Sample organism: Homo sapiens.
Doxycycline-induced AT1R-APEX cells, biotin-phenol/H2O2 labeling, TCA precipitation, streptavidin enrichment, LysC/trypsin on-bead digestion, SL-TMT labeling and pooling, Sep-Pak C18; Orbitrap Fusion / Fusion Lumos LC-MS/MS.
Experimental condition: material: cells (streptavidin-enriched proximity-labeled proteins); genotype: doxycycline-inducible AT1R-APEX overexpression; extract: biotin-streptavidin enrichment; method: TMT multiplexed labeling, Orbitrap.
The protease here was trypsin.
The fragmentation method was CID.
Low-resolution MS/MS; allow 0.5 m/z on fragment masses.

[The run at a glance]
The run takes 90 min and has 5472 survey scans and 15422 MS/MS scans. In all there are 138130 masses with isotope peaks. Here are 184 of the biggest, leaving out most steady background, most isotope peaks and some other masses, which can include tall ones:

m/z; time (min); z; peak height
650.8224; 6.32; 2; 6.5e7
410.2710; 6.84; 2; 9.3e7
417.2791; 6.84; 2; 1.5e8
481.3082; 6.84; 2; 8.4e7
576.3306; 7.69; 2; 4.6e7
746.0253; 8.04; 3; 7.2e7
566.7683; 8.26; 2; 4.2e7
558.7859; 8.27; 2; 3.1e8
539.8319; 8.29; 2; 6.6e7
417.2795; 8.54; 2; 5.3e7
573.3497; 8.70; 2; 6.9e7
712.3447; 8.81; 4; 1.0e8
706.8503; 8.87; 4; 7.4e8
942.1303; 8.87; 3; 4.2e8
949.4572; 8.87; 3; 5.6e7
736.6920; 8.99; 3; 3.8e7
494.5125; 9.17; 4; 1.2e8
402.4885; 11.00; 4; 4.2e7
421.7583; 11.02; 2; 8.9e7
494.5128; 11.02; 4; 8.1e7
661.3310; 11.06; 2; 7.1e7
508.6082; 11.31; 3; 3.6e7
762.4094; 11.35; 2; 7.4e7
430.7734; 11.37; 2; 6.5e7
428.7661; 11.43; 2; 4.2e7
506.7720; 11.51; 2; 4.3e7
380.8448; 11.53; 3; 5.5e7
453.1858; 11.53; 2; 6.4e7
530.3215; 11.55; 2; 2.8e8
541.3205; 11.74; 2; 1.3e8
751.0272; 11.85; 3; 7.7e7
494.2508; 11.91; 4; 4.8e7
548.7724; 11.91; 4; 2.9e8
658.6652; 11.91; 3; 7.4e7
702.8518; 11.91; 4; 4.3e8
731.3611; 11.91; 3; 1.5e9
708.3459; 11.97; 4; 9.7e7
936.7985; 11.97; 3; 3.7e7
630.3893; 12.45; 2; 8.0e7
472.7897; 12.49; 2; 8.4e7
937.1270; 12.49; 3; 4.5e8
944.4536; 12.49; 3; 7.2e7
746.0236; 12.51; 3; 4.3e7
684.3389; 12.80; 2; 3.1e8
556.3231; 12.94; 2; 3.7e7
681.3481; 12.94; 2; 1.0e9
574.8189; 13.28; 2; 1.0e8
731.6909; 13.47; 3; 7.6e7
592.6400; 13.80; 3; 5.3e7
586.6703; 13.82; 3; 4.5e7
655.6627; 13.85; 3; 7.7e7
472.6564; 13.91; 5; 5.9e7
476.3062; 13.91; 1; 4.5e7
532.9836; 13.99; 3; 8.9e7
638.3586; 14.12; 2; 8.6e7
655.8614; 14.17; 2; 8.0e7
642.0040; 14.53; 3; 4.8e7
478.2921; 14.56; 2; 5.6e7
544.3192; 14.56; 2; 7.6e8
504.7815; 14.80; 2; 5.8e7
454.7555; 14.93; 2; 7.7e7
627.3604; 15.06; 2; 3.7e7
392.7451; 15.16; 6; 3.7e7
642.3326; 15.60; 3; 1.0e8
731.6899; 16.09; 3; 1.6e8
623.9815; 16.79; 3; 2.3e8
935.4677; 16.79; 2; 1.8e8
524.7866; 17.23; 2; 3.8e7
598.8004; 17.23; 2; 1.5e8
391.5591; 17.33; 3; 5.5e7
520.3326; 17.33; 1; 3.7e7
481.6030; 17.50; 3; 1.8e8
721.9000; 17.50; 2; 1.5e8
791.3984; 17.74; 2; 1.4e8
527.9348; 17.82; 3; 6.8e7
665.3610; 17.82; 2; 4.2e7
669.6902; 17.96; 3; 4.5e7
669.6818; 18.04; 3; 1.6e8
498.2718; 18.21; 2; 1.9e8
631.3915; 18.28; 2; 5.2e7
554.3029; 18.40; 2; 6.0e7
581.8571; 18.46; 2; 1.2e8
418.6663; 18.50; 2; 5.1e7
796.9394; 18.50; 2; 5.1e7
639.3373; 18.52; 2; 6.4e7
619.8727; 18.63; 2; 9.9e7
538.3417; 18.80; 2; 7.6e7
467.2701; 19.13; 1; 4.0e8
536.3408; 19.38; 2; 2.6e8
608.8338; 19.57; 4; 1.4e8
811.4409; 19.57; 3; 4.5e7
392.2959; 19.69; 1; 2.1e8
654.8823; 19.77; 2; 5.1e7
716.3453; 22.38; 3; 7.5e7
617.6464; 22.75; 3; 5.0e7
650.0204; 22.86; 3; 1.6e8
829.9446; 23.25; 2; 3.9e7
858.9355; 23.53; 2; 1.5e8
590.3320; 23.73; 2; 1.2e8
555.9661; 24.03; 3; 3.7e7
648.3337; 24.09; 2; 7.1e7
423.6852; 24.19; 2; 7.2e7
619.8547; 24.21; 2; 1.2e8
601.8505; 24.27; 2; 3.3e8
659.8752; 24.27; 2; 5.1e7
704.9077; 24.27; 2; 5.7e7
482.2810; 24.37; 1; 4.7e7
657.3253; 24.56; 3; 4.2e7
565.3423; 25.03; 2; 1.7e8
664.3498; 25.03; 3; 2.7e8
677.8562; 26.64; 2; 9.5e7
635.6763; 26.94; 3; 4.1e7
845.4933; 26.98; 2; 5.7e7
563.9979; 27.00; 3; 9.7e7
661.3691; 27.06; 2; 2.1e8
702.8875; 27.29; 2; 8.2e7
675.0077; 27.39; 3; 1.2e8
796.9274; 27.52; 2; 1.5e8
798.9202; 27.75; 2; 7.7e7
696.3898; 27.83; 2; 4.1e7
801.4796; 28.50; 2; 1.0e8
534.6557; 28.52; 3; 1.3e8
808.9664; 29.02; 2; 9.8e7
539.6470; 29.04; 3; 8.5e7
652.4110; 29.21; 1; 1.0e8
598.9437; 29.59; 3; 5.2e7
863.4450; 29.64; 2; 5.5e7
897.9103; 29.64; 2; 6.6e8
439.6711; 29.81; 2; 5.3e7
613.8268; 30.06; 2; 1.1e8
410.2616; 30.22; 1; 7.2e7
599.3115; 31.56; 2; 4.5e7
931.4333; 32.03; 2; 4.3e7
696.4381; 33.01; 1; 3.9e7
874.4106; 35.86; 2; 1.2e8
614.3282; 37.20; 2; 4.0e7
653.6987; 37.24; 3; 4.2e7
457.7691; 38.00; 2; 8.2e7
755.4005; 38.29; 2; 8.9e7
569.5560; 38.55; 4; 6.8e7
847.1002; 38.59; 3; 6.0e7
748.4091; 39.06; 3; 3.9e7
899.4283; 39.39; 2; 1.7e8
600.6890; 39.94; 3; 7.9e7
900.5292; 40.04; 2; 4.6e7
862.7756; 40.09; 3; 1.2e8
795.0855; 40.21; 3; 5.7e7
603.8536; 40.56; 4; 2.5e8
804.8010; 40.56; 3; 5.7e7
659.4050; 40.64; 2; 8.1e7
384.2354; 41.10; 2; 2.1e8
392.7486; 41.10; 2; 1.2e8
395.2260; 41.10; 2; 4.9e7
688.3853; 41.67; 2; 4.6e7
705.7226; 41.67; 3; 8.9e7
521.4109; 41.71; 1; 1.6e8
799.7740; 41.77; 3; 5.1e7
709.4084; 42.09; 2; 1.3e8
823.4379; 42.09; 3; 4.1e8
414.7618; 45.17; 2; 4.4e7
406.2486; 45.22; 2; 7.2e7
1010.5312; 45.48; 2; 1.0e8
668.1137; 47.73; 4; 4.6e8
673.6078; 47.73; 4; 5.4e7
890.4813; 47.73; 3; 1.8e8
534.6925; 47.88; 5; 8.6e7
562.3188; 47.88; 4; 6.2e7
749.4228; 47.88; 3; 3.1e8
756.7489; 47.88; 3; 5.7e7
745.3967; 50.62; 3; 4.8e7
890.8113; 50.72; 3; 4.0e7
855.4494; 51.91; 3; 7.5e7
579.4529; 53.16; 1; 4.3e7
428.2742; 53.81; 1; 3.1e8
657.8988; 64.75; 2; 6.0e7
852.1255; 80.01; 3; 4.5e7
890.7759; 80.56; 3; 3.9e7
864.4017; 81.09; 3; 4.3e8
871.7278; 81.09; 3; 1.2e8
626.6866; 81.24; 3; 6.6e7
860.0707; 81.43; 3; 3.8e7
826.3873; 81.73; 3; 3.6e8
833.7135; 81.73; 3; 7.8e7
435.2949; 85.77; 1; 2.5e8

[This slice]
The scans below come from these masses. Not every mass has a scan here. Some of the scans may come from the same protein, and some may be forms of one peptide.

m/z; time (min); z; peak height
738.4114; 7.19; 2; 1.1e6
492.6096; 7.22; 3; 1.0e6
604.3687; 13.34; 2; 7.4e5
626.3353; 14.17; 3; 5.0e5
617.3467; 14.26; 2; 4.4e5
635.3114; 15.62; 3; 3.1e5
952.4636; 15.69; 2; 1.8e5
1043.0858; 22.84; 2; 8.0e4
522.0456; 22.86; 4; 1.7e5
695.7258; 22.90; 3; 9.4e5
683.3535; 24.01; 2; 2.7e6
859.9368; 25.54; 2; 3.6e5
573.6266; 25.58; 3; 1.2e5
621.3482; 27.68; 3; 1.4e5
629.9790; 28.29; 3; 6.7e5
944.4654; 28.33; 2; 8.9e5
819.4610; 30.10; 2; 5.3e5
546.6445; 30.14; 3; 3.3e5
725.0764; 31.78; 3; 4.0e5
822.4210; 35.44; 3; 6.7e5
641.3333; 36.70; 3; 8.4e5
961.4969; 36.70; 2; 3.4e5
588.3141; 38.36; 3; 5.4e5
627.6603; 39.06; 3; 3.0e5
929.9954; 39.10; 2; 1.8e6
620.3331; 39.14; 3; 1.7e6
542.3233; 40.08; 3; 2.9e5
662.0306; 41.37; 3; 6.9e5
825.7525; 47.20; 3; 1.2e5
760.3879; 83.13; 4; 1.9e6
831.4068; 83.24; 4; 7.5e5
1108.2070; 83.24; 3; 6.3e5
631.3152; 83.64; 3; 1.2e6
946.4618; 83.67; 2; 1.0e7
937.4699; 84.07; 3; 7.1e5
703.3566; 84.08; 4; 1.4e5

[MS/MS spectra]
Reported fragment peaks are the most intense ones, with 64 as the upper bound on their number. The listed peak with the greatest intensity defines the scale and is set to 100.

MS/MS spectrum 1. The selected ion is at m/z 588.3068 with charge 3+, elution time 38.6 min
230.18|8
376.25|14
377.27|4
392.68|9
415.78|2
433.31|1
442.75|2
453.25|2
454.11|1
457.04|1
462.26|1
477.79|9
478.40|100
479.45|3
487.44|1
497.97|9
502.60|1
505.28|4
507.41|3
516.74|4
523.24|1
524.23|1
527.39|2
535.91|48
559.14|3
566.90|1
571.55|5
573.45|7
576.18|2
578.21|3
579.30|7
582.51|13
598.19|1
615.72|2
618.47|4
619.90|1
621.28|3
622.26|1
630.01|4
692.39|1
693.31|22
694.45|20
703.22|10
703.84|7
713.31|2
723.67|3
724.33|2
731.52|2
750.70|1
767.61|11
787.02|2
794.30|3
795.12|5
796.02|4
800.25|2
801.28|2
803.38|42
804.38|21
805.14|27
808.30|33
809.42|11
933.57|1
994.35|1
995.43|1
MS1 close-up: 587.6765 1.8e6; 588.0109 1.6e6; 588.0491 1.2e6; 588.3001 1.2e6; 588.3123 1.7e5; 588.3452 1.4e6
Peak assignments: 376.25 -> y1; 505.28 -> y2; 507.41 -> y6^2; 535.91 -> y7^2; 693.31 -> b4; 630.01 -> b9^2; 582.51 -> parent-H2O^3
Putative IDs:
  (+229.16)-FSDNGFLM(+15.99)TEK(+229.16) (confidence 0.98)
Source protein: Beta-mannosidase (MANBA, O00462)

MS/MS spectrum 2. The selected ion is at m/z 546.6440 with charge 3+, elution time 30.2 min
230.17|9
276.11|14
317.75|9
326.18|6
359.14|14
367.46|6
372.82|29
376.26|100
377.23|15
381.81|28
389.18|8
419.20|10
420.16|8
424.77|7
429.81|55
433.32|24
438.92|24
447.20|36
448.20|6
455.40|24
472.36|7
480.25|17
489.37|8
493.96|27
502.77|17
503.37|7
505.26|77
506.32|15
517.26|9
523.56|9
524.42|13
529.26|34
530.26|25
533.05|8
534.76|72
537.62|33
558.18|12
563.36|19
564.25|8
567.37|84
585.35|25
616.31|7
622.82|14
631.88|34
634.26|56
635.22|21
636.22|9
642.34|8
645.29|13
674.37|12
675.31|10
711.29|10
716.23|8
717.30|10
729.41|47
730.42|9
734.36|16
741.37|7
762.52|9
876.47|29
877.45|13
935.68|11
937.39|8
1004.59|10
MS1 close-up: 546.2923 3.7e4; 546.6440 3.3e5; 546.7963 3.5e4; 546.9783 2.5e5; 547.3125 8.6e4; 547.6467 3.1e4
Peak assignments: 376.26 -> y1; 505.26 -> y2; 634.26 -> y3; 317.75 -> y3^2; 762.52 -> y4; 381.81 -> y4^2; 455.40 -> y5^2; 359.14 -> b1; 472.36 -> b2; 585.35 -> b3; 642.34 -> b4; 729.41 -> b5; 876.47 -> b6; 438.92 -> b6^2; 1004.59 -> b7; 502.77 -> b7^2; 631.88 -> b9^2; 616.31 -> y3-H2O; 429.81 -> b6-H2O^2; 493.96 -> b7-H2O^2; 622.82 -> b9-H2O^2; 567.37 -> b8^2 or b3-H2O; 377.23 -> y1 iso1; 506.32 -> y2 iso1; 635.22 -> y3 iso1; 730.42 -> b5 iso1; 877.45 -> b6 iso1
Putative IDs:
  (+229.16)-ELIGSFQEEK(+229.16) (confidence 0.99)
Source protein: Autophagy-related protein 2 homolog B (ATG2B, Q96BY7)

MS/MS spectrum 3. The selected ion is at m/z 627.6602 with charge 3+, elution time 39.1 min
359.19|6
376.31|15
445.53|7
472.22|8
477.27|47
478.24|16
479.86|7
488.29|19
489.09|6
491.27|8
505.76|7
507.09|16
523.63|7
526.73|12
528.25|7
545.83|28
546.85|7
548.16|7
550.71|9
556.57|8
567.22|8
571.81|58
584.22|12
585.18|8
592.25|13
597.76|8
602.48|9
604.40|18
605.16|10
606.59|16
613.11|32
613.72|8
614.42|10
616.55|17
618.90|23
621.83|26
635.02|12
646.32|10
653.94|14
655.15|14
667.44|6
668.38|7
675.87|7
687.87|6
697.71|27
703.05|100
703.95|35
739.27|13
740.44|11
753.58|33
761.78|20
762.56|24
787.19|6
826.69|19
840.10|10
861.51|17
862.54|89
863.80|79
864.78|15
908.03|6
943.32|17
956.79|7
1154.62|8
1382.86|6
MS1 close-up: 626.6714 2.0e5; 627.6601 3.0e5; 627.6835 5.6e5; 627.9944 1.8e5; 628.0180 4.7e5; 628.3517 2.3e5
Peak assignments: 376.31 -> y1; 477.27 -> y2; 592.25 -> y3; 739.27 -> y4; 584.22 -> y7^2; 697.71 -> y9^2; 761.78 -> y10^2; 488.29 -> b2; 571.81 -> b7^2; 703.05 -> b9^2; 753.58 -> b10^2; 621.83 -> parent-H2O^3; 478.24 -> y2 iso1
Putative IDs:
  (+229.16)-EEIINYEFDTK(+229.16) with a sodium ion in place of a proton (+21.982 Da); the site is not settled (confidence 0.90)
Source protein: Signal peptide peptidase (HM13, Q8TCT9)

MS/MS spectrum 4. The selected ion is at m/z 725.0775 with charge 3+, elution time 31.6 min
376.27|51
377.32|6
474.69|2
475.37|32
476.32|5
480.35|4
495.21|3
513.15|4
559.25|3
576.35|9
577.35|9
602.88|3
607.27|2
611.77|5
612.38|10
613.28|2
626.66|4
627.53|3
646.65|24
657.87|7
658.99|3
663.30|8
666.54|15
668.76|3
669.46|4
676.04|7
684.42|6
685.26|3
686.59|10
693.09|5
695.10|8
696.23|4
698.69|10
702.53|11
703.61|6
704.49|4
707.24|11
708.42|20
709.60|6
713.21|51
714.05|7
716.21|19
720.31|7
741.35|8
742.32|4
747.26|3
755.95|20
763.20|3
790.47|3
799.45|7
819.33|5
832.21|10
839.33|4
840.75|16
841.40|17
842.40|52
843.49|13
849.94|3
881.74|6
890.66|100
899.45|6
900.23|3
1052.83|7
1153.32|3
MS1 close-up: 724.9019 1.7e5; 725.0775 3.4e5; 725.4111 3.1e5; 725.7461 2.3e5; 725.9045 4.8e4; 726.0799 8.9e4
Peak assignments: 376.27 -> y1; 475.37 -> y2; 576.35 -> y3; 666.54 -> y11^2; 716.21 -> y12^2; 559.25 -> b3; 842.40 -> b6; 577.35 -> b9^2; 849.94 -> b15^2; 890.66 -> b16-H2O^2; 841.40 -> b15-H2O^2 or b15-NH3^2; 377.32 -> y1 iso1; 476.32 -> y2 iso1
Putative IDs:
  (+229.16)-EEASPVPLTSNVGSTVK(+229.16) (confidence 0.99)
Source protein: Synergin gamma (SYNRG, Q9UMZ2)

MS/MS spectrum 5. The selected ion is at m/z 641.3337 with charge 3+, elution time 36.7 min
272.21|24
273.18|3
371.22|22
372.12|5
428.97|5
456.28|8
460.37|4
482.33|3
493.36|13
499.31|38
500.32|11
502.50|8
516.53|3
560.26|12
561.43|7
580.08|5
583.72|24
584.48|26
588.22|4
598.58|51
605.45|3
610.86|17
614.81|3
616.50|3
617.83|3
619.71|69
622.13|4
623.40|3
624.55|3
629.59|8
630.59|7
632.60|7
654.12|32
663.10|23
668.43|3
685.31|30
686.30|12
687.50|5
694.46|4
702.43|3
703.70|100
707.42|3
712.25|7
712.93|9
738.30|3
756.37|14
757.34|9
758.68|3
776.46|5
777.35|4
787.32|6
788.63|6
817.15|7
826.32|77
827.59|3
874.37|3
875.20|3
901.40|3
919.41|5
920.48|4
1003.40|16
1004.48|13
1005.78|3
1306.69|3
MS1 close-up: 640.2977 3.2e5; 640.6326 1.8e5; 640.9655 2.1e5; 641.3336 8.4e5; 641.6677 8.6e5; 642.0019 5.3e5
Peak assignments: 272.21 -> y2; 371.22 -> y3; 499.31 -> y4; 598.58 -> y5; 756.37 -> y7; 919.41 -> y8; 460.37 -> y8^2; 456.28 -> b2; 787.32 -> b5; 1003.40 -> b7; 583.72 -> b8^2; 619.71 -> b9^2; 663.10 -> b10^2; 776.46 -> b12^2; 826.32 -> b13^2; 482.33 -> y4-NH3; 668.43 -> y6-NH3; 493.36 -> b7-H2O^2; 1306.69 -> b10-H2O; 654.12 -> b10-H2O^2; 703.70 -> b11-H2O^2; 685.31 -> y6 or y12^2; 372.12 -> y3 iso1; 500.32 -> y4 iso1; 757.34 -> y7 iso1
Putative IDs:
  (+229.16)-PEPSFSEYASVQVPR (confidence 0.99)
Source protein: Tyrosine-protein phosphatase non-receptor type substrate 1 (SIRPA, P78324)

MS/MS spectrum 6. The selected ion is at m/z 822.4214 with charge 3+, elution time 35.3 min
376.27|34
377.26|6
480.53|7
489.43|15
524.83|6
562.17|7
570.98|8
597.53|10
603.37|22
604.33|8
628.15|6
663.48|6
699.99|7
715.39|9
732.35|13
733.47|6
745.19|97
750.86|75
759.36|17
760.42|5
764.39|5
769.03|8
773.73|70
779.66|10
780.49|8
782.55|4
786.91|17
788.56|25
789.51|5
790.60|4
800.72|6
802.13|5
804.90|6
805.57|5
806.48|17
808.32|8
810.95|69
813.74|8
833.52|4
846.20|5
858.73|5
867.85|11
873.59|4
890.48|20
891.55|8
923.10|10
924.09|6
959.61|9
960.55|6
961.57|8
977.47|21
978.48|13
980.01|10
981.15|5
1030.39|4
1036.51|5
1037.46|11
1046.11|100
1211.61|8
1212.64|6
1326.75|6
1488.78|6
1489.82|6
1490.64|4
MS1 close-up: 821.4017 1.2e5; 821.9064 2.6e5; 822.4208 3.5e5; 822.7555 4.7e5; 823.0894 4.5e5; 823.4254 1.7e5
Peak assignments: 376.27 -> y1; 603.37 -> y3; 732.35 -> y4; 833.52 -> y5; 890.48 -> y6; 977.47 -> y7; 570.98 -> y8^2; 759.36 -> b5; 961.57 -> b7; 1211.61 -> b9; 663.48 -> b10^2; 1488.78 -> b11; 745.19 -> b11^2; 788.56 -> b12^2; 867.85 -> b14^2; 715.39 -> y4-NH3; 597.53 -> b9-H2O^2; 923.10 -> b15-H2O^2; 980.01 -> b16-H2O^2; 1036.51 -> b17-H2O^2; 489.43 -> y2 or y7^2; 377.26 -> y1 iso1; 604.33 -> y3 iso1; 733.47 -> y4 iso1; 760.42 -> b5 iso1; 891.55 -> y6 iso1; 978.48 -> y7 iso1; 1212.64 -> b9 iso1; 1489.82 -> b11 iso1
Putative IDs:
  (+229.16)-VDTTLSDSYNYSGTENLK(+229.16) (confidence 0.99)
Source protein: Zinc finger FYVE domain-containing protein 16 (ZFYVE16, Q7Z3T8)

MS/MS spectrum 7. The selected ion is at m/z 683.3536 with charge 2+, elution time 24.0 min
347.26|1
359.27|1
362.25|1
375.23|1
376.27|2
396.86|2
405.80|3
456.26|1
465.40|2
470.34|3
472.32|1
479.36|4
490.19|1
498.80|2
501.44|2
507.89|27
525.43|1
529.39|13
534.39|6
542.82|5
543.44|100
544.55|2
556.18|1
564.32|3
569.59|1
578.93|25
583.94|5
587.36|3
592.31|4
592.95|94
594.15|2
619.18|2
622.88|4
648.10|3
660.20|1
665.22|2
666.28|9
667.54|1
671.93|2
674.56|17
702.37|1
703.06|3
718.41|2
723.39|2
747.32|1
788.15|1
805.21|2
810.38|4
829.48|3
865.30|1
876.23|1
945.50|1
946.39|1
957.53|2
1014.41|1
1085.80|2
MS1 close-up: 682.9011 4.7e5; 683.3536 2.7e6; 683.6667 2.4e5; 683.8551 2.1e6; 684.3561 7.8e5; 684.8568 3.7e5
Peak assignments: 529.39 -> b3; 666.28 -> b4; 723.39 -> b5; 810.38 -> b6; 957.53 -> b7; 507.89 -> b8^2; 543.44 -> b9^2; 592.95 -> b10^2; 674.56 -> parent-H2O^2
Putative IDs:
  (+229.16)-EIGHGSFGAVY (confidence 0.99)
Source protein: Serine/threonine-protein kinase TAO1 (TAOK1, Q7L7X3) (or a close relative)

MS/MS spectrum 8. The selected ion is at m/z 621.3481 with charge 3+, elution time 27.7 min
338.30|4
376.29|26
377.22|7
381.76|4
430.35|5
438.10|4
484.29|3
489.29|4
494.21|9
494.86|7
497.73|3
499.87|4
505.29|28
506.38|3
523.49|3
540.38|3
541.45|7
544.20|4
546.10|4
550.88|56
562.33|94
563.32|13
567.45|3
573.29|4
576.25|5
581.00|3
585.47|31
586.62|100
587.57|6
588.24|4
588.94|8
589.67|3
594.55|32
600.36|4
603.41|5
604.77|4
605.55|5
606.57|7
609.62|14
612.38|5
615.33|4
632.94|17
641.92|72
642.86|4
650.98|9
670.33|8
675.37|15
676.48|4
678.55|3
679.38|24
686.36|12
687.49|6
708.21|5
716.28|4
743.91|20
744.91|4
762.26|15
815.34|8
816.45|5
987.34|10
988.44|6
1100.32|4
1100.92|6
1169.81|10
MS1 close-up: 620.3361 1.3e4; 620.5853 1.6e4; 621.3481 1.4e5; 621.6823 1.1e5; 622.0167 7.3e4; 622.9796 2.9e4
Peak assignments: 376.29 -> y1; 505.29 -> y2; 562.33 -> y3; 675.37 -> y4; 762.26 -> y5; 588.94 -> y9^2; 573.29 -> b3; 686.36 -> b4; 815.34 -> b5; 987.34 -> b7; 494.21 -> b7^2; 550.88 -> b8^2; 594.55 -> b9^2; 650.98 -> b10^2; 679.38 -> b11^2; 585.47 -> b9-H2O^2; 641.92 -> b10-H2O^2; 670.33 -> b11-H2O^2; 743.91 -> b12^2 or y12-H2O^2; 377.22 -> y1 iso1; 506.38 -> y2 iso1; 563.32 -> y3 iso1; 676.48 -> y4 iso1; 687.49 -> b4 iso1; 816.45 -> b5 iso1; 988.44 -> b7 iso1
Putative IDs:
  (+229.16)-QNTIEN(+0.98)GLSLGEK(+229.16) (confidence 0.70)
  (+229.16)-QN(+0.98)TIENGLSLGEK(+229.16) (confidence 0.10)
  none of these (confidence 0.20)
Source protein: Zinc finger FYVE domain-containing protein 16 (ZFYVE16, Q7Z3T8), if the peptide is right

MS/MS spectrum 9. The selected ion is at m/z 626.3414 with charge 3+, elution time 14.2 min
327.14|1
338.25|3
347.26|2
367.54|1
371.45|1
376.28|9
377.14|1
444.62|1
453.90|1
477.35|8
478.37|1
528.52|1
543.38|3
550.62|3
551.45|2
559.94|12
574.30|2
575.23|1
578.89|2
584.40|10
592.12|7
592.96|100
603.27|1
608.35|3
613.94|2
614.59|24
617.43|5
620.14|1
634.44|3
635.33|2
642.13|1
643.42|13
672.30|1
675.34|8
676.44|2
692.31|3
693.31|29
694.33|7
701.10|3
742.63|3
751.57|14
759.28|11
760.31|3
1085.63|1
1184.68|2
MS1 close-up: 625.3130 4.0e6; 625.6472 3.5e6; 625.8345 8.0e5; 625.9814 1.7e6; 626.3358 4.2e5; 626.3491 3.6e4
Peak assignments: 376.28 -> y1; 592.12 -> y3; 693.31 -> y4; 559.94 -> y8^2; 759.28 -> b5; 543.38 -> b8^2; 592.96 -> b9^2; 643.42 -> b10^2; 701.10 -> b11^2; 751.57 -> b12^2; 574.30 -> y3-H2O; 675.34 -> y4-H2O; 550.62 -> y8-H2O^2; 634.44 -> b10-H2O^2; 377.14 -> y1 iso1; 676.44 -> y4-H2O iso1; 694.33 -> y4 iso1; 760.31 -> b5 iso1
Putative IDs:
  (+229.16)-LNQSSPDNVTDTK(+229.16) (confidence 0.99)
Source protein: Calmodulin-regulated spectrin-associated protein 2 (CAMSAP2, Q08AD1)

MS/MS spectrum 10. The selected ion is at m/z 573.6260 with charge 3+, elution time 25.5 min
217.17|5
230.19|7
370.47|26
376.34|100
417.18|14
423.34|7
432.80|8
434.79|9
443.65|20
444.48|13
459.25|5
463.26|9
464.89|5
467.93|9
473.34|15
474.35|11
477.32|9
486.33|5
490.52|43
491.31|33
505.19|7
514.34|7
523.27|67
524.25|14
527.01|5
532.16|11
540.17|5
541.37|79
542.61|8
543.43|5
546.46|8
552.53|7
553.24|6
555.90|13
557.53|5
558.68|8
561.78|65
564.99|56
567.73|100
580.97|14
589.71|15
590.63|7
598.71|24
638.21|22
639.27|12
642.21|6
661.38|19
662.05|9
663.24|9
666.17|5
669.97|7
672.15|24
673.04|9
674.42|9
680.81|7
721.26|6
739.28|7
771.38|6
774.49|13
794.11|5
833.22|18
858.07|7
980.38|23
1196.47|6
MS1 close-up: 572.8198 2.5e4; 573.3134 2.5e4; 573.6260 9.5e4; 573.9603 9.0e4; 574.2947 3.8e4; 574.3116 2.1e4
Peak assignments: 376.34 -> y1; 523.27 -> y2; 739.28 -> y4; 370.47 -> y4^2; 443.65 -> y5^2; 666.17 -> y10^2; 661.38 -> b5; 833.22 -> b7; 980.38 -> b8; 490.52 -> b8^2; 541.37 -> b9^2; 1196.47 -> b10; 598.71 -> b10^2; 672.15 -> b11^2; 505.19 -> y2-H2O; 721.26 -> y4-H2O; 463.26 -> y6-H2O^2; 532.16 -> b9-H2O^2; 589.71 -> b10-H2O^2; 663.24 -> b11-H2O^2; 417.18 -> b7^2 or a3; 638.21 -> y3 or y9^2; 567.73 -> parent-H2O^3; 524.25 -> y2 iso1
Putative IDs:
  (+229.16)-SAGTDDGFTDFK(+229.16) (confidence 0.99)
Source protein: Synergin gamma (SYNRG, Q9UMZ2)

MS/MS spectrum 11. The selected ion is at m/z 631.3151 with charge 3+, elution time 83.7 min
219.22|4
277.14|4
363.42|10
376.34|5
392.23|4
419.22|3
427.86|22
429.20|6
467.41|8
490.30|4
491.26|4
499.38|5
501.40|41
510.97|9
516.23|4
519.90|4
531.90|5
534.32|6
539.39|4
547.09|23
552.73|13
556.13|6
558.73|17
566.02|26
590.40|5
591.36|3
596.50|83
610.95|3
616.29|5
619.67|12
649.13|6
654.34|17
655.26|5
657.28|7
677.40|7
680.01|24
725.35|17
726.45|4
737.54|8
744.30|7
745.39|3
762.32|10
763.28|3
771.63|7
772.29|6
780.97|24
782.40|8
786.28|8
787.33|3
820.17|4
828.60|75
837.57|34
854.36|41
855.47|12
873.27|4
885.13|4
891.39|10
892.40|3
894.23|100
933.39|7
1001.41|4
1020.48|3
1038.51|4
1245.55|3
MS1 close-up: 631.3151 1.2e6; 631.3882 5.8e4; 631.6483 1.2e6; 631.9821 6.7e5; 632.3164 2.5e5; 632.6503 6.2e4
Peak assignments: 219.22 -> y2; 419.22 -> y4; 534.32 -> y5; 762.32 -> y7; 891.39 -> y8; 1038.51 -> y9; 491.26 -> b3; 654.34 -> b4; 725.35 -> b5; 363.42 -> b5^2; 854.36 -> b6; 427.86 -> b6^2; 1001.41 -> b7; 501.40 -> b7^2; 566.02 -> b8^2; 1245.55 -> b9; 680.01 -> b10^2; 737.54 -> b11^2; 780.97 -> b12^2; 837.57 -> b13^2; 894.23 -> b14^2; 516.23 -> y5-H2O; 744.30 -> y7-H2O; 1020.48 -> y9-H2O; 828.60 -> b13-H2O^2; 655.26 -> b4 iso1; 726.45 -> b5 iso1; 745.39 -> y7-H2O iso1; 763.28 -> y7 iso1; 855.47 -> b6 iso1; 892.40 -> y8 iso1
Putative IDs:
  (+229.16)-GFGYAEFEDLDSLLS (confidence 0.90)
Source protein: Eukaryotic translation initiation factor 4B (EIF4B, P23588)

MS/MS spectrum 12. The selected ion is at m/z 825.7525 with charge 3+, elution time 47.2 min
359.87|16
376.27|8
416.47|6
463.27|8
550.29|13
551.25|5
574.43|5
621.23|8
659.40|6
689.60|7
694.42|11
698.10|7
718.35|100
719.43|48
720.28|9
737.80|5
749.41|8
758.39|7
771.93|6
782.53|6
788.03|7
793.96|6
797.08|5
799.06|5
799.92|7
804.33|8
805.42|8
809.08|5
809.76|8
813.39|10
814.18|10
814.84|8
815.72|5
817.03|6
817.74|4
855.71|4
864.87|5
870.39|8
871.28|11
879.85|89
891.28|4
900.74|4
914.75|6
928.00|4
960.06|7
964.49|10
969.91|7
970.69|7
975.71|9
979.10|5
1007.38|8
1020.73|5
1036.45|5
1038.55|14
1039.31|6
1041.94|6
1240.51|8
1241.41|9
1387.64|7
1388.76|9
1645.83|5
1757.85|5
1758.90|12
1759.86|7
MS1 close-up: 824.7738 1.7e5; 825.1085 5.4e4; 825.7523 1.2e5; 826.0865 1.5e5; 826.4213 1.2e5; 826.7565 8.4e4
Peak assignments: 376.27 -> y1; 463.27 -> y2; 550.29 -> y3; 718.35 -> y5; 359.87 -> y5^2; 416.47 -> y6^2; 574.43 -> b4; 804.33 -> b6; 891.28 -> b7; 1038.55 -> b8; 1240.51 -> b10; 1387.64 -> b11; 694.42 -> b11^2; 758.39 -> b12^2; 1757.85 -> b14; 879.85 -> b14^2; 928.00 -> b15^2; 813.39 -> y6-H2O; 749.41 -> b12-H2O^2; 870.39 -> b14-H2O^2; 621.23 -> y4 or b10^2; 551.25 -> y3 iso1
Putative IDs:
  (+229.16)-SGSLDDSFSDFQELPASSK(+229.16) (confidence 0.99)
Source protein: Synergin gamma (SYNRG, Q9UMZ2)

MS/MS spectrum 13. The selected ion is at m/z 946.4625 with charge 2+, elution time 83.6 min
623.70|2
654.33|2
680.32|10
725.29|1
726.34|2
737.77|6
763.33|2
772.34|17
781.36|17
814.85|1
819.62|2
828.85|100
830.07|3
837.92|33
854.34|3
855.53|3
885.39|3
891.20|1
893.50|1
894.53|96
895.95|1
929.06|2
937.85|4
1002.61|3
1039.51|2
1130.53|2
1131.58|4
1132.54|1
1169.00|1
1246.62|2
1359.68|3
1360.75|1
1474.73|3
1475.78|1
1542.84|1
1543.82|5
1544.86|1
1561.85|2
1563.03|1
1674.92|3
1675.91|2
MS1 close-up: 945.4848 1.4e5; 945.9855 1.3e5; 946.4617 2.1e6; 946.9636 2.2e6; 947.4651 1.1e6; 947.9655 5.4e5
Peak assignments: 854.34 -> b6; 1130.53 -> b8
Putative IDs:
  (+229.16)-GFGYAEFEDLDSLLS (confidence 0.90)
Source protein: Eukaryotic translation initiation factor 4B (EIF4B, P23588)

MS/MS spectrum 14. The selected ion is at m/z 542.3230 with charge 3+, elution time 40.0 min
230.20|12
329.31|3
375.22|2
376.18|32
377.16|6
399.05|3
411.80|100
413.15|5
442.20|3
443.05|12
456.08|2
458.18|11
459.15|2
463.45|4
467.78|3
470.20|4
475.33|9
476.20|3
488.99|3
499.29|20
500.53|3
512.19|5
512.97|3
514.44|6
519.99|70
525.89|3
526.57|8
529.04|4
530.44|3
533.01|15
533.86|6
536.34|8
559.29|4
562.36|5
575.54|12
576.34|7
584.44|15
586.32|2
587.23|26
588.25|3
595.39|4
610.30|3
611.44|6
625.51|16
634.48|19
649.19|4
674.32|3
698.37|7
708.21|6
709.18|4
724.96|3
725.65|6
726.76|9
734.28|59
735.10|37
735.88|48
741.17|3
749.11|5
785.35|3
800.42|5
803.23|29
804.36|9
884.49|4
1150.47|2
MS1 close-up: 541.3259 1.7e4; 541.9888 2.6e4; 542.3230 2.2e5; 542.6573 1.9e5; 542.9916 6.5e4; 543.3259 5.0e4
Peak assignments: nothing assigned
Putative IDs: none found

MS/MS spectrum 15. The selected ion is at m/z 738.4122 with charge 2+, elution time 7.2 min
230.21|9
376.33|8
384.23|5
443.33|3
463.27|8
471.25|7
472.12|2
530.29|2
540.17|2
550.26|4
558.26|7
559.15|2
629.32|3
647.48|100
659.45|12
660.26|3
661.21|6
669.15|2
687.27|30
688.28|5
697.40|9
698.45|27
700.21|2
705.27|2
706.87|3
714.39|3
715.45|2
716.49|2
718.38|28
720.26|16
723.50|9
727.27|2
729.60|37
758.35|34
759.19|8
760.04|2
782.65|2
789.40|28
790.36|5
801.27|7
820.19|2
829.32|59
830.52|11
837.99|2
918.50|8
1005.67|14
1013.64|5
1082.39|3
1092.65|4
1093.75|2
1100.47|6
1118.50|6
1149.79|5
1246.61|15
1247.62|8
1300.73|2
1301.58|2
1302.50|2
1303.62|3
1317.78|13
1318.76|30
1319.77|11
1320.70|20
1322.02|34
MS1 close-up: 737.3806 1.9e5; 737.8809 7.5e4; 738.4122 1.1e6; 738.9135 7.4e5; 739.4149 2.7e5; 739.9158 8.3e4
Peak assignments: 376.33 -> y1; 463.27 -> y2; 550.26 -> y3; 647.48 -> y4; 718.38 -> y5; 789.40 -> y6; 918.50 -> y7; 1005.67 -> y8; 1092.65 -> y9; 384.23 -> b2; 471.25 -> b3; 558.26 -> b4; 687.27 -> b5; 758.35 -> b6; 829.32 -> b7; 1100.47 -> b10; 629.32 -> y4-H2O; 540.17 -> b4-H2O; 443.33 -> a3; 530.29 -> a4; 729.60 -> parent-H2O^2; 472.12 -> b3 iso1; 559.15 -> b4 iso1; 688.28 -> b5 iso1; 759.19 -> b6 iso1; 790.36 -> y6 iso1; 830.52 -> b7 iso1; 1093.75 -> y9 iso1
Putative IDs:
  (+229.16)-PGSSEAAPSSK(+229.16) (confidence 0.99)
Source protein: Brain acid soluble protein 1 (BASP1, P80723)

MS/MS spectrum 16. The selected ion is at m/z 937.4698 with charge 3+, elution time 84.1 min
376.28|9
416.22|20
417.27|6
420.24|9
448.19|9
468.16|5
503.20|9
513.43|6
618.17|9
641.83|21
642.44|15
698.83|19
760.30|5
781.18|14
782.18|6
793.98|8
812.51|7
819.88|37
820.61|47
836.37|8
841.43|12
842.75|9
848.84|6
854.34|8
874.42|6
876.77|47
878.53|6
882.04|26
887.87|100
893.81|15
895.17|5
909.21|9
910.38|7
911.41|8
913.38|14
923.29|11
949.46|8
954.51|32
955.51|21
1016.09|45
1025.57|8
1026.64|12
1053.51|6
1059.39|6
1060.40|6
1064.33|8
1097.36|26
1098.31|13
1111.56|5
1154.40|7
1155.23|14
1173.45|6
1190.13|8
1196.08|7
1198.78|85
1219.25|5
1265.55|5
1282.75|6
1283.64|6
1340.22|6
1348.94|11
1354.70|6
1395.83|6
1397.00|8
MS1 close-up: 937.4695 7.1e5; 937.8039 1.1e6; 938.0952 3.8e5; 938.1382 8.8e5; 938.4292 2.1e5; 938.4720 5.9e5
Peak assignments: 416.22 -> y4; 503.20 -> y5; 618.17 -> y6; 781.18 -> y7; 1059.39 -> y9; 841.43 -> b6; 954.51 -> b7; 1025.57 -> b8; 1282.75 -> b10; 641.83 -> b10^2; 1395.83 -> b11; 698.83 -> b11^2; 819.88 -> b13^2; 876.77 -> b14^2; 1097.36 -> b17^2; 1265.55 -> b10-NH3; 417.27 -> y4 iso1; 782.18 -> y7 iso1; 955.51 -> b7 iso1; 1283.64 -> b10 iso1
Putative IDs:
  (+229.16)-VEQIAAIAQELNELDYYDSPSVN (confidence 0.90)
Source protein: Alpha-actinin-1 (ACTN1, P12814)

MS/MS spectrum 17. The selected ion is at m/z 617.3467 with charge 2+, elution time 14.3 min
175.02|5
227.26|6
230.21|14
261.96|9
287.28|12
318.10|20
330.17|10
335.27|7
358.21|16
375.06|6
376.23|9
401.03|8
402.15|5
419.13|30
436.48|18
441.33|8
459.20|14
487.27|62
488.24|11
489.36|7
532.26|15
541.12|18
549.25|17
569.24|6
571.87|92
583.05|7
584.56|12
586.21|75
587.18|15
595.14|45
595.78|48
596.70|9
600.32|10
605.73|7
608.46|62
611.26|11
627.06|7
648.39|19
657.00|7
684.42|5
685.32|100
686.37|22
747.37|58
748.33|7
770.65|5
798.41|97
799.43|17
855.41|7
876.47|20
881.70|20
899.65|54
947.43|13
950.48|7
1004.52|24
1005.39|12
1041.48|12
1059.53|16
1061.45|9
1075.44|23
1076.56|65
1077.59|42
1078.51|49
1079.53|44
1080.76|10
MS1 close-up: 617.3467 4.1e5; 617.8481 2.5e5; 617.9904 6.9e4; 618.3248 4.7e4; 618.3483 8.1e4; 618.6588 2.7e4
Peak assignments: 175.02 -> y1; 335.27 -> y2; 549.25 -> y4; 648.39 -> y5; 747.37 -> y6; 876.47 -> y7; 947.43 -> y8; 287.28 -> b1; 358.21 -> b2; 487.27 -> b3; 586.21 -> b4; 685.32 -> b5; 798.41 -> b6; 899.65 -> b7; 1059.53 -> b8; 318.10 -> y2-NH3; 419.13 -> y3-NH3; 532.26 -> y4-NH3; 1041.48 -> b8-H2O; 330.17 -> a2; 459.20 -> a3; 608.46 -> parent-H2O^2; 488.24 -> b3 iso1; 587.18 -> b4 iso1; 686.37 -> b5 iso1; 748.33 -> y6 iso1; 799.43 -> b6 iso1
Putative IDs:
  (+229.16)-GAEVVLTC(+57.02)R (confidence 0.99)
Source protein: Obscurin-like protein 1 (OBSL1, O75147)

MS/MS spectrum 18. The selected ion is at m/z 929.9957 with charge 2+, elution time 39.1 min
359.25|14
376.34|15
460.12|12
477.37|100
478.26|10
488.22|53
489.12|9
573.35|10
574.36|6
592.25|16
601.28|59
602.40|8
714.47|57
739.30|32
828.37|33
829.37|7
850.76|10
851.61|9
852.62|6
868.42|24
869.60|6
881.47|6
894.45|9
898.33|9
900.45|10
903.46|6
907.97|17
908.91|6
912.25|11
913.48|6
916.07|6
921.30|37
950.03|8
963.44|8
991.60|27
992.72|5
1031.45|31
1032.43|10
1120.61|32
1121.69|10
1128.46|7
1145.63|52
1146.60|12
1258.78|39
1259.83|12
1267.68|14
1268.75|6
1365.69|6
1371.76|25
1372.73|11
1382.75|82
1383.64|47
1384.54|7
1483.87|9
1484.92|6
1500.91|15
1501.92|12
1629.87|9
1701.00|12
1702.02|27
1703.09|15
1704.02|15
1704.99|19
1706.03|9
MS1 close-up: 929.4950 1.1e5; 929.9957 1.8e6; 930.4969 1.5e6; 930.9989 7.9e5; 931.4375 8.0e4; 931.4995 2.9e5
Against scan 3, this peptide measures about 21.98 Da lighter. Shared peaks include scan 3's b2, y1, y2, y3 and y4.
Peak assignments: 376.34 -> y1; 477.37 -> y2; 592.25 -> y3; 739.30 -> y4; 868.42 -> y5; 1031.45 -> y6; 1145.63 -> y7; 1258.78 -> y8; 1371.76 -> y9; 1500.91 -> y10; 359.25 -> b1; 488.22 -> b2; 601.28 -> b3; 714.47 -> b4; 828.37 -> b5; 991.60 -> b6; 1120.61 -> b7; 1267.68 -> b8; 1382.75 -> b9; 1128.46 -> y7-NH3; 1365.69 -> b9-NH3; 460.12 -> a2; 963.44 -> a6; 573.35 -> a3 or y7^2; 1483.87 -> b10 or y10-NH3; 921.30 -> parent-H2O^2; 478.26 -> y2 iso1; 489.12 -> b2 iso1; 602.40 -> b3 iso1; 829.37 -> b5 iso1; 869.60 -> y5 iso1; 992.72 -> b6 iso1; 1032.43 -> y6 iso1; 1121.69 -> b7 iso1; 1146.60 -> y7 iso1; 1259.83 -> y8 iso1; 1268.75 -> b8 iso1; 1372.73 -> y9 iso1; 1383.64 -> b9 iso1; 1501.92 -> y10 iso1
Putative IDs:
  (+229.16)-EEIINYEFDTK(+229.16) (confidence 0.99)
Source protein: Signal peptide peptidase (HM13, Q8TCT9)

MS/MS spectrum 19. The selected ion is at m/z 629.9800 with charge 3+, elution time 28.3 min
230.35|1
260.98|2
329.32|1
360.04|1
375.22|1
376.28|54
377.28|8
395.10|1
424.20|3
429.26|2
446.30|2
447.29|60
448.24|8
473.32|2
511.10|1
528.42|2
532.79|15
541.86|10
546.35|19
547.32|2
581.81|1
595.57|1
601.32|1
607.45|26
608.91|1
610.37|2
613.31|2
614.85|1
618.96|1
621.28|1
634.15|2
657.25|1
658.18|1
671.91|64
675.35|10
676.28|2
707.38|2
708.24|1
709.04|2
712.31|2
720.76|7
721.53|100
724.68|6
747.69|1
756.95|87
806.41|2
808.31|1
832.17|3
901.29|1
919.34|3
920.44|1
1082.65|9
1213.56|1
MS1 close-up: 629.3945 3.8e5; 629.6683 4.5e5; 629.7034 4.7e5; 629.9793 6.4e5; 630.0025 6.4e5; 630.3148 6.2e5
Peak assignments: 376.28 -> y1; 447.29 -> y2; 546.35 -> y3; 675.35 -> y4; 806.41 -> y5; 919.34 -> b6; 541.86 -> b7^2; 607.45 -> b8^2; 671.91 -> b9^2; 721.53 -> b10^2; 756.95 -> b11^2; 528.42 -> y3-H2O; 532.79 -> b7-H2O^2; 377.28 -> y1 iso1; 448.24 -> y2 iso1; 547.32 -> y3 iso1; 920.44 -> b6 iso1
Putative IDs:
  (+229.16)-C(+57.02)EDPTSYMEVAK(+229.16) (confidence 0.99)
Source protein: Proton-coupled zinc antiporter SLC30A1 (SLC30A1, Q9Y6M5)

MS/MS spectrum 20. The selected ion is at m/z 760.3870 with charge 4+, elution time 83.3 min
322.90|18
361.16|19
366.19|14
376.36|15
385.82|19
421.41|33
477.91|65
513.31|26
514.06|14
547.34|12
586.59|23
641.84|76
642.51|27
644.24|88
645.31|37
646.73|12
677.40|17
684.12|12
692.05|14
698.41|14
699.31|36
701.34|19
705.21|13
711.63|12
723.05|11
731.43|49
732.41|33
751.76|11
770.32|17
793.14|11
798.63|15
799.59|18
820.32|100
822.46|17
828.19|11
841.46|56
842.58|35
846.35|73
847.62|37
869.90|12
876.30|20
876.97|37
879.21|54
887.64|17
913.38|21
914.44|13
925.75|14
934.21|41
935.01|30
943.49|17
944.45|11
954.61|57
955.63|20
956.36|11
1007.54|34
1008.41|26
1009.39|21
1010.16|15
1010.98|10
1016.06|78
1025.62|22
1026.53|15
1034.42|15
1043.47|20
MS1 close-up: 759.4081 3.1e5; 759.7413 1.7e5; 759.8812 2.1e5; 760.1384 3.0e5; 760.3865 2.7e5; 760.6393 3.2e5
Against scan 16, this peptide measures about 228.13 Da heavier. The peaks in common include that scan's b6, b7, b8, b13^2 and b14^2. Shifted by that mass: that scan's y4 to 644.24 (y6 here), y5 to 731.43 (y7 here), y6 to 846.35 (y8 here).
Peak assignments: 361.16 -> y3; 547.34 -> y5; 644.24 -> y6; 731.43 -> y7; 366.19 -> y7^2; 846.35 -> y8; 822.46 -> y14^2; 879.21 -> y15^2; 943.49 -> y16^2; 1007.54 -> y17^2; 699.31 -> b4; 770.32 -> b5; 841.46 -> b6; 954.61 -> b7; 1025.62 -> b8; 820.32 -> b13^2; 876.97 -> b14^2; 934.21 -> b15^2; 645.31 -> y6 iso1; 842.58 -> b6 iso1; 955.63 -> b7 iso1; 1026.53 -> b8 iso1
Putative IDs:
  (+229.16)-VEQIAAIAQELNELDYYDSPSVN(+0.98)AR (confidence 0.95)
Source protein: Alpha-actinin-1 (ACTN1, P12814)

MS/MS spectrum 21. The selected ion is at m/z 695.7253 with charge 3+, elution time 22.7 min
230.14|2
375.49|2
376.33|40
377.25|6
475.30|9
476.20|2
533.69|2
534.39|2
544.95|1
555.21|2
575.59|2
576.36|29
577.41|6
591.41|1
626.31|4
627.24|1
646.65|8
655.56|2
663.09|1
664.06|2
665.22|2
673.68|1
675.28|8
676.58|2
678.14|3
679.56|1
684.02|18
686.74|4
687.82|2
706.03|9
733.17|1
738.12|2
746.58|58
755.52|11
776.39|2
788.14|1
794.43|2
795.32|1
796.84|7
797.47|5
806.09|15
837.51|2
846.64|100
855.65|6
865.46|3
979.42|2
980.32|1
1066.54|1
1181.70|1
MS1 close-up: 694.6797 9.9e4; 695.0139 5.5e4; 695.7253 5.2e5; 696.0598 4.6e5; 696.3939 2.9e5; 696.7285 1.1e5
Peak assignments: 376.33 -> y1; 475.30 -> y2; 576.36 -> y3; 675.28 -> y4; 626.31 -> b4; 794.43 -> b6; 865.46 -> b7; 1066.54 -> b9; 533.69 -> b9^2; 655.56 -> b11^2; 706.03 -> b12^2; 755.52 -> b13^2; 806.09 -> b14^2; 855.65 -> b15^2; 746.58 -> b13-H2O^2; 796.84 -> b14-H2O^2; 846.64 -> b15-H2O^2; 837.51 -> a7; 377.25 -> y1 iso1; 476.20 -> y2 iso1; 577.41 -> y3 iso1; 627.24 -> b4 iso1; 795.32 -> b6 iso1
Putative IDs:
  (+229.16)-PVEAPAANSDQTVTVK(+229.16) (confidence 0.99)
Source protein: Brain acid soluble protein 1 (BASP1, P80723)

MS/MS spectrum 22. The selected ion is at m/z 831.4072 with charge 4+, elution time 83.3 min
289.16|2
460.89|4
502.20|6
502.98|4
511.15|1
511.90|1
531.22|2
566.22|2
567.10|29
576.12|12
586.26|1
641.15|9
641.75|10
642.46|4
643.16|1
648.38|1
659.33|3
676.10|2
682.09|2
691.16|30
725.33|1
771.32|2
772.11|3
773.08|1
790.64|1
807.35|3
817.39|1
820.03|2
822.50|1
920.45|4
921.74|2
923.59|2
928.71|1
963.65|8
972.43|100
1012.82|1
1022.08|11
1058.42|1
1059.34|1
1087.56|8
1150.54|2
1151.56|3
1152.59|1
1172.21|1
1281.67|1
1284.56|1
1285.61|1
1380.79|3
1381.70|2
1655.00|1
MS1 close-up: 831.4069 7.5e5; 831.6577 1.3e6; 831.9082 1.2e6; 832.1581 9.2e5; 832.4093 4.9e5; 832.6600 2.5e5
Peak assignments: 289.16 -> y2; 531.22 -> y4; 659.33 -> y5; 972.43 -> y17^2; 1151.56 -> y20^2; 807.35 -> b5; 920.45 -> b6; 460.89 -> b6^2; 1150.54 -> b8; 576.12 -> b8^2; 641.75 -> b9^2; 1380.79 -> b10; 691.16 -> b10^2; 963.65 -> y17-NH3^2; 1381.70 -> b10 iso1
Putative IDs:
  (+229.16)-VMSEMLTEMVPGQEDSSDLELLQELNR (confidence 0.90)
Source protein: TOM1-like protein 2 (TOM1L2, Q6ZVM7)

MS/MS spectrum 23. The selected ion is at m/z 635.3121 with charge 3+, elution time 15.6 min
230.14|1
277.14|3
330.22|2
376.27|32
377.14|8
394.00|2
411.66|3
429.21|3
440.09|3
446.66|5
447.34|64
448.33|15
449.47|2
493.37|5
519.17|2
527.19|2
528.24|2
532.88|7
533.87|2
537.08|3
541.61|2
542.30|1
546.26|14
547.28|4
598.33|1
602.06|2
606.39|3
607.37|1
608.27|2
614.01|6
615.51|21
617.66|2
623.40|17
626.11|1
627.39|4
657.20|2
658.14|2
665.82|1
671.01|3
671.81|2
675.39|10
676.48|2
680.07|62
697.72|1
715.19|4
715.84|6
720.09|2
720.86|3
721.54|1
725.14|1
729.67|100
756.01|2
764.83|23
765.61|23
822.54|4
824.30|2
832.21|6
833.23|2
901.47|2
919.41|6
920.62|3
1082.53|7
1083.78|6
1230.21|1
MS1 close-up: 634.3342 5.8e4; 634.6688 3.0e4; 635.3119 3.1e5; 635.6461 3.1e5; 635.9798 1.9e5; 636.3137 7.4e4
Compared with scan 19, this peptide measures about 16.00 Da heavier. The peaks in common include that scan's b6, y1, y2, y3 and y4. Shifted by that mass, divided by the ion's charge: scan 19's b8^2 to 615.51, b9^2 to 680.07, b10^2 to 729.67, b11^2 to 764.83, y5 to 822.54.
Peak assignments: 376.27 -> y1; 447.34 -> y2; 546.26 -> y3; 675.39 -> y4; 822.54 -> y5; 411.66 -> y5^2; 493.37 -> y6^2; 519.17 -> b2; 919.41 -> b6; 1082.53 -> b7; 615.51 -> b8^2; 680.07 -> b9^2; 729.67 -> b10^2; 764.83 -> b11^2; 429.21 -> y2-H2O; 532.88 -> b7-H2O^2; 377.14 -> y1 iso1; 448.33 -> y2 iso1; 547.28 -> y3 iso1; 676.48 -> y4 iso1
Putative IDs:
  (+229.16)-C(+57.02)EDPTSYM(+15.99)EVAK(+229.16) (confidence 0.99)
Source protein: Proton-coupled zinc antiporter SLC30A1 (SLC30A1, Q9Y6M5)

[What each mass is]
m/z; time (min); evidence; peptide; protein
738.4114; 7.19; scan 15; (+229.16)-PGSSEAAPSSK(+229.16); BASP1
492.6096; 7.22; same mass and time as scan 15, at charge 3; (+229.16)-PGSSEAAPSSK(+229.16); BASP1
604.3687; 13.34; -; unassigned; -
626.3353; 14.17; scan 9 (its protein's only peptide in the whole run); (+229.16)-LNQSSPDNVTDTK(+229.16); CAMSAP2 (rests on one peptide)
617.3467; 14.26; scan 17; (+229.16)-GAEVVLTC(+57.02)R; OBSL1
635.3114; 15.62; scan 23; (+229.16)-C(+57.02)EDPTSYM(+15.99)EVAK(+229.16); SLC30A1
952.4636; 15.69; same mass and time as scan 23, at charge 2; (+229.16)-C(+57.02)EDPTSYM(+15.99)EVAK(+229.16); SLC30A1
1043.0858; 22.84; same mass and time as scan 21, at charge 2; (+229.16)-PVEAPAANSDQTVTVK(+229.16); BASP1
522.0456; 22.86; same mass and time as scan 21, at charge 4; (+229.16)-PVEAPAANSDQTVTVK(+229.16); BASP1
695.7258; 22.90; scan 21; (+229.16)-PVEAPAANSDQTVTVK(+229.16); BASP1
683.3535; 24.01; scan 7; (+229.16)-EIGHGSFGAVY; TAOK1 (or a close relative)
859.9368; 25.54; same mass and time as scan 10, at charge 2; (+229.16)-SAGTDDGFTDFK(+229.16); SYNRG
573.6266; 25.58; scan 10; (+229.16)-SAGTDDGFTDFK(+229.16); SYNRG
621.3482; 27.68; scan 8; (+229.16)-QNTIEN(+0.98)GLSLGEK(+229.16) (uncertain); ZFYVE16, if the peptide is right
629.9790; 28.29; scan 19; (+229.16)-C(+57.02)EDPTSYMEVAK(+229.16); SLC30A1
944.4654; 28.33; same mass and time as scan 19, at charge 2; (+229.16)-C(+57.02)EDPTSYMEVAK(+229.16); SLC30A1
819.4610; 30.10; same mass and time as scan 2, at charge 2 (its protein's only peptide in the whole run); (+229.16)-ELIGSFQEEK(+229.16); ATG2B (rests on one peptide)
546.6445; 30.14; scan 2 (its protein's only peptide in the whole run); (+229.16)-ELIGSFQEEK(+229.16); ATG2B (rests on one peptide)
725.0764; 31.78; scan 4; (+229.16)-EEASPVPLTSNVGSTVK(+229.16); SYNRG
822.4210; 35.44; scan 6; (+229.16)-VDTTLSDSYNYSGTENLK(+229.16); ZFYVE16
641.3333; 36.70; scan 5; (+229.16)-PEPSFSEYASVQVPR; SIRPA
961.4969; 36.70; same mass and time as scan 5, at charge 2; (+229.16)-PEPSFSEYASVQVPR; SIRPA
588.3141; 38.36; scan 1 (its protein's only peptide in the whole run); (+229.16)-FSDNGFLM(+15.99)TEK(+229.16); MANBA (rests on one peptide)
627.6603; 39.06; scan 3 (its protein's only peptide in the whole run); (+229.16)-EEIINYEFDTK(+229.16), carrying a sodium ion in place of a proton (+21.982 Da) at an undetermined site; HM13 (rests on one peptide)
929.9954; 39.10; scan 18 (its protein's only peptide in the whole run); (+229.16)-EEIINYEFDTK(+229.16); HM13 (rests on one peptide)
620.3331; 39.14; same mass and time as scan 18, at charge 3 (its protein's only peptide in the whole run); (+229.16)-EEIINYEFDTK(+229.16); HM13 (rests on one peptide)
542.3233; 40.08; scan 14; unassigned; -
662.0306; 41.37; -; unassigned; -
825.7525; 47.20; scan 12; (+229.16)-SGSLDDSFSDFQELPASSK(+229.16); SYNRG
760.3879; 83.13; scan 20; (+229.16)-VEQIAAIAQELNELDYYDSPSVN(+0.98)AR; ACTN1
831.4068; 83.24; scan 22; (+229.16)-VMSEMLTEMVPGQEDSSDLELLQELNR; TOM1L2
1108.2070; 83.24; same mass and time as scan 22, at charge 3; (+229.16)-VMSEMLTEMVPGQEDSSDLELLQELNR; TOM1L2
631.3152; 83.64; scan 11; (+229.16)-GFGYAEFEDLDSLLS; EIF4B
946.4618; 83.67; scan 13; (+229.16)-GFGYAEFEDLDSLLS; EIF4B
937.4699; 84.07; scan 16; (+229.16)-VEQIAAIAQELNELDYYDSPSVN; ACTN1
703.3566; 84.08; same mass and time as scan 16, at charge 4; (+229.16)-VEQIAAIAQELNELDYYDSPSVN; ACTN1

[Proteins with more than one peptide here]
- Scans 4, 10 and 12: 3 peptides of Synergin gamma (SYNRG, Q9UMZ2). These scans cover residues 467-485, 563-574 and 717-733 of its 1314 residues.
- Scans 15 and 21: 2 peptides of Brain acid soluble protein 1 (BASP1, P80723). These scans cover residues 174-184 and 211-226 of its 227 residues.
- Scans 16 and 20: 2 peptides of Alpha-actinin-1 (ACTN1, P12814). These scans cover residues 451-475 of its 892 residues.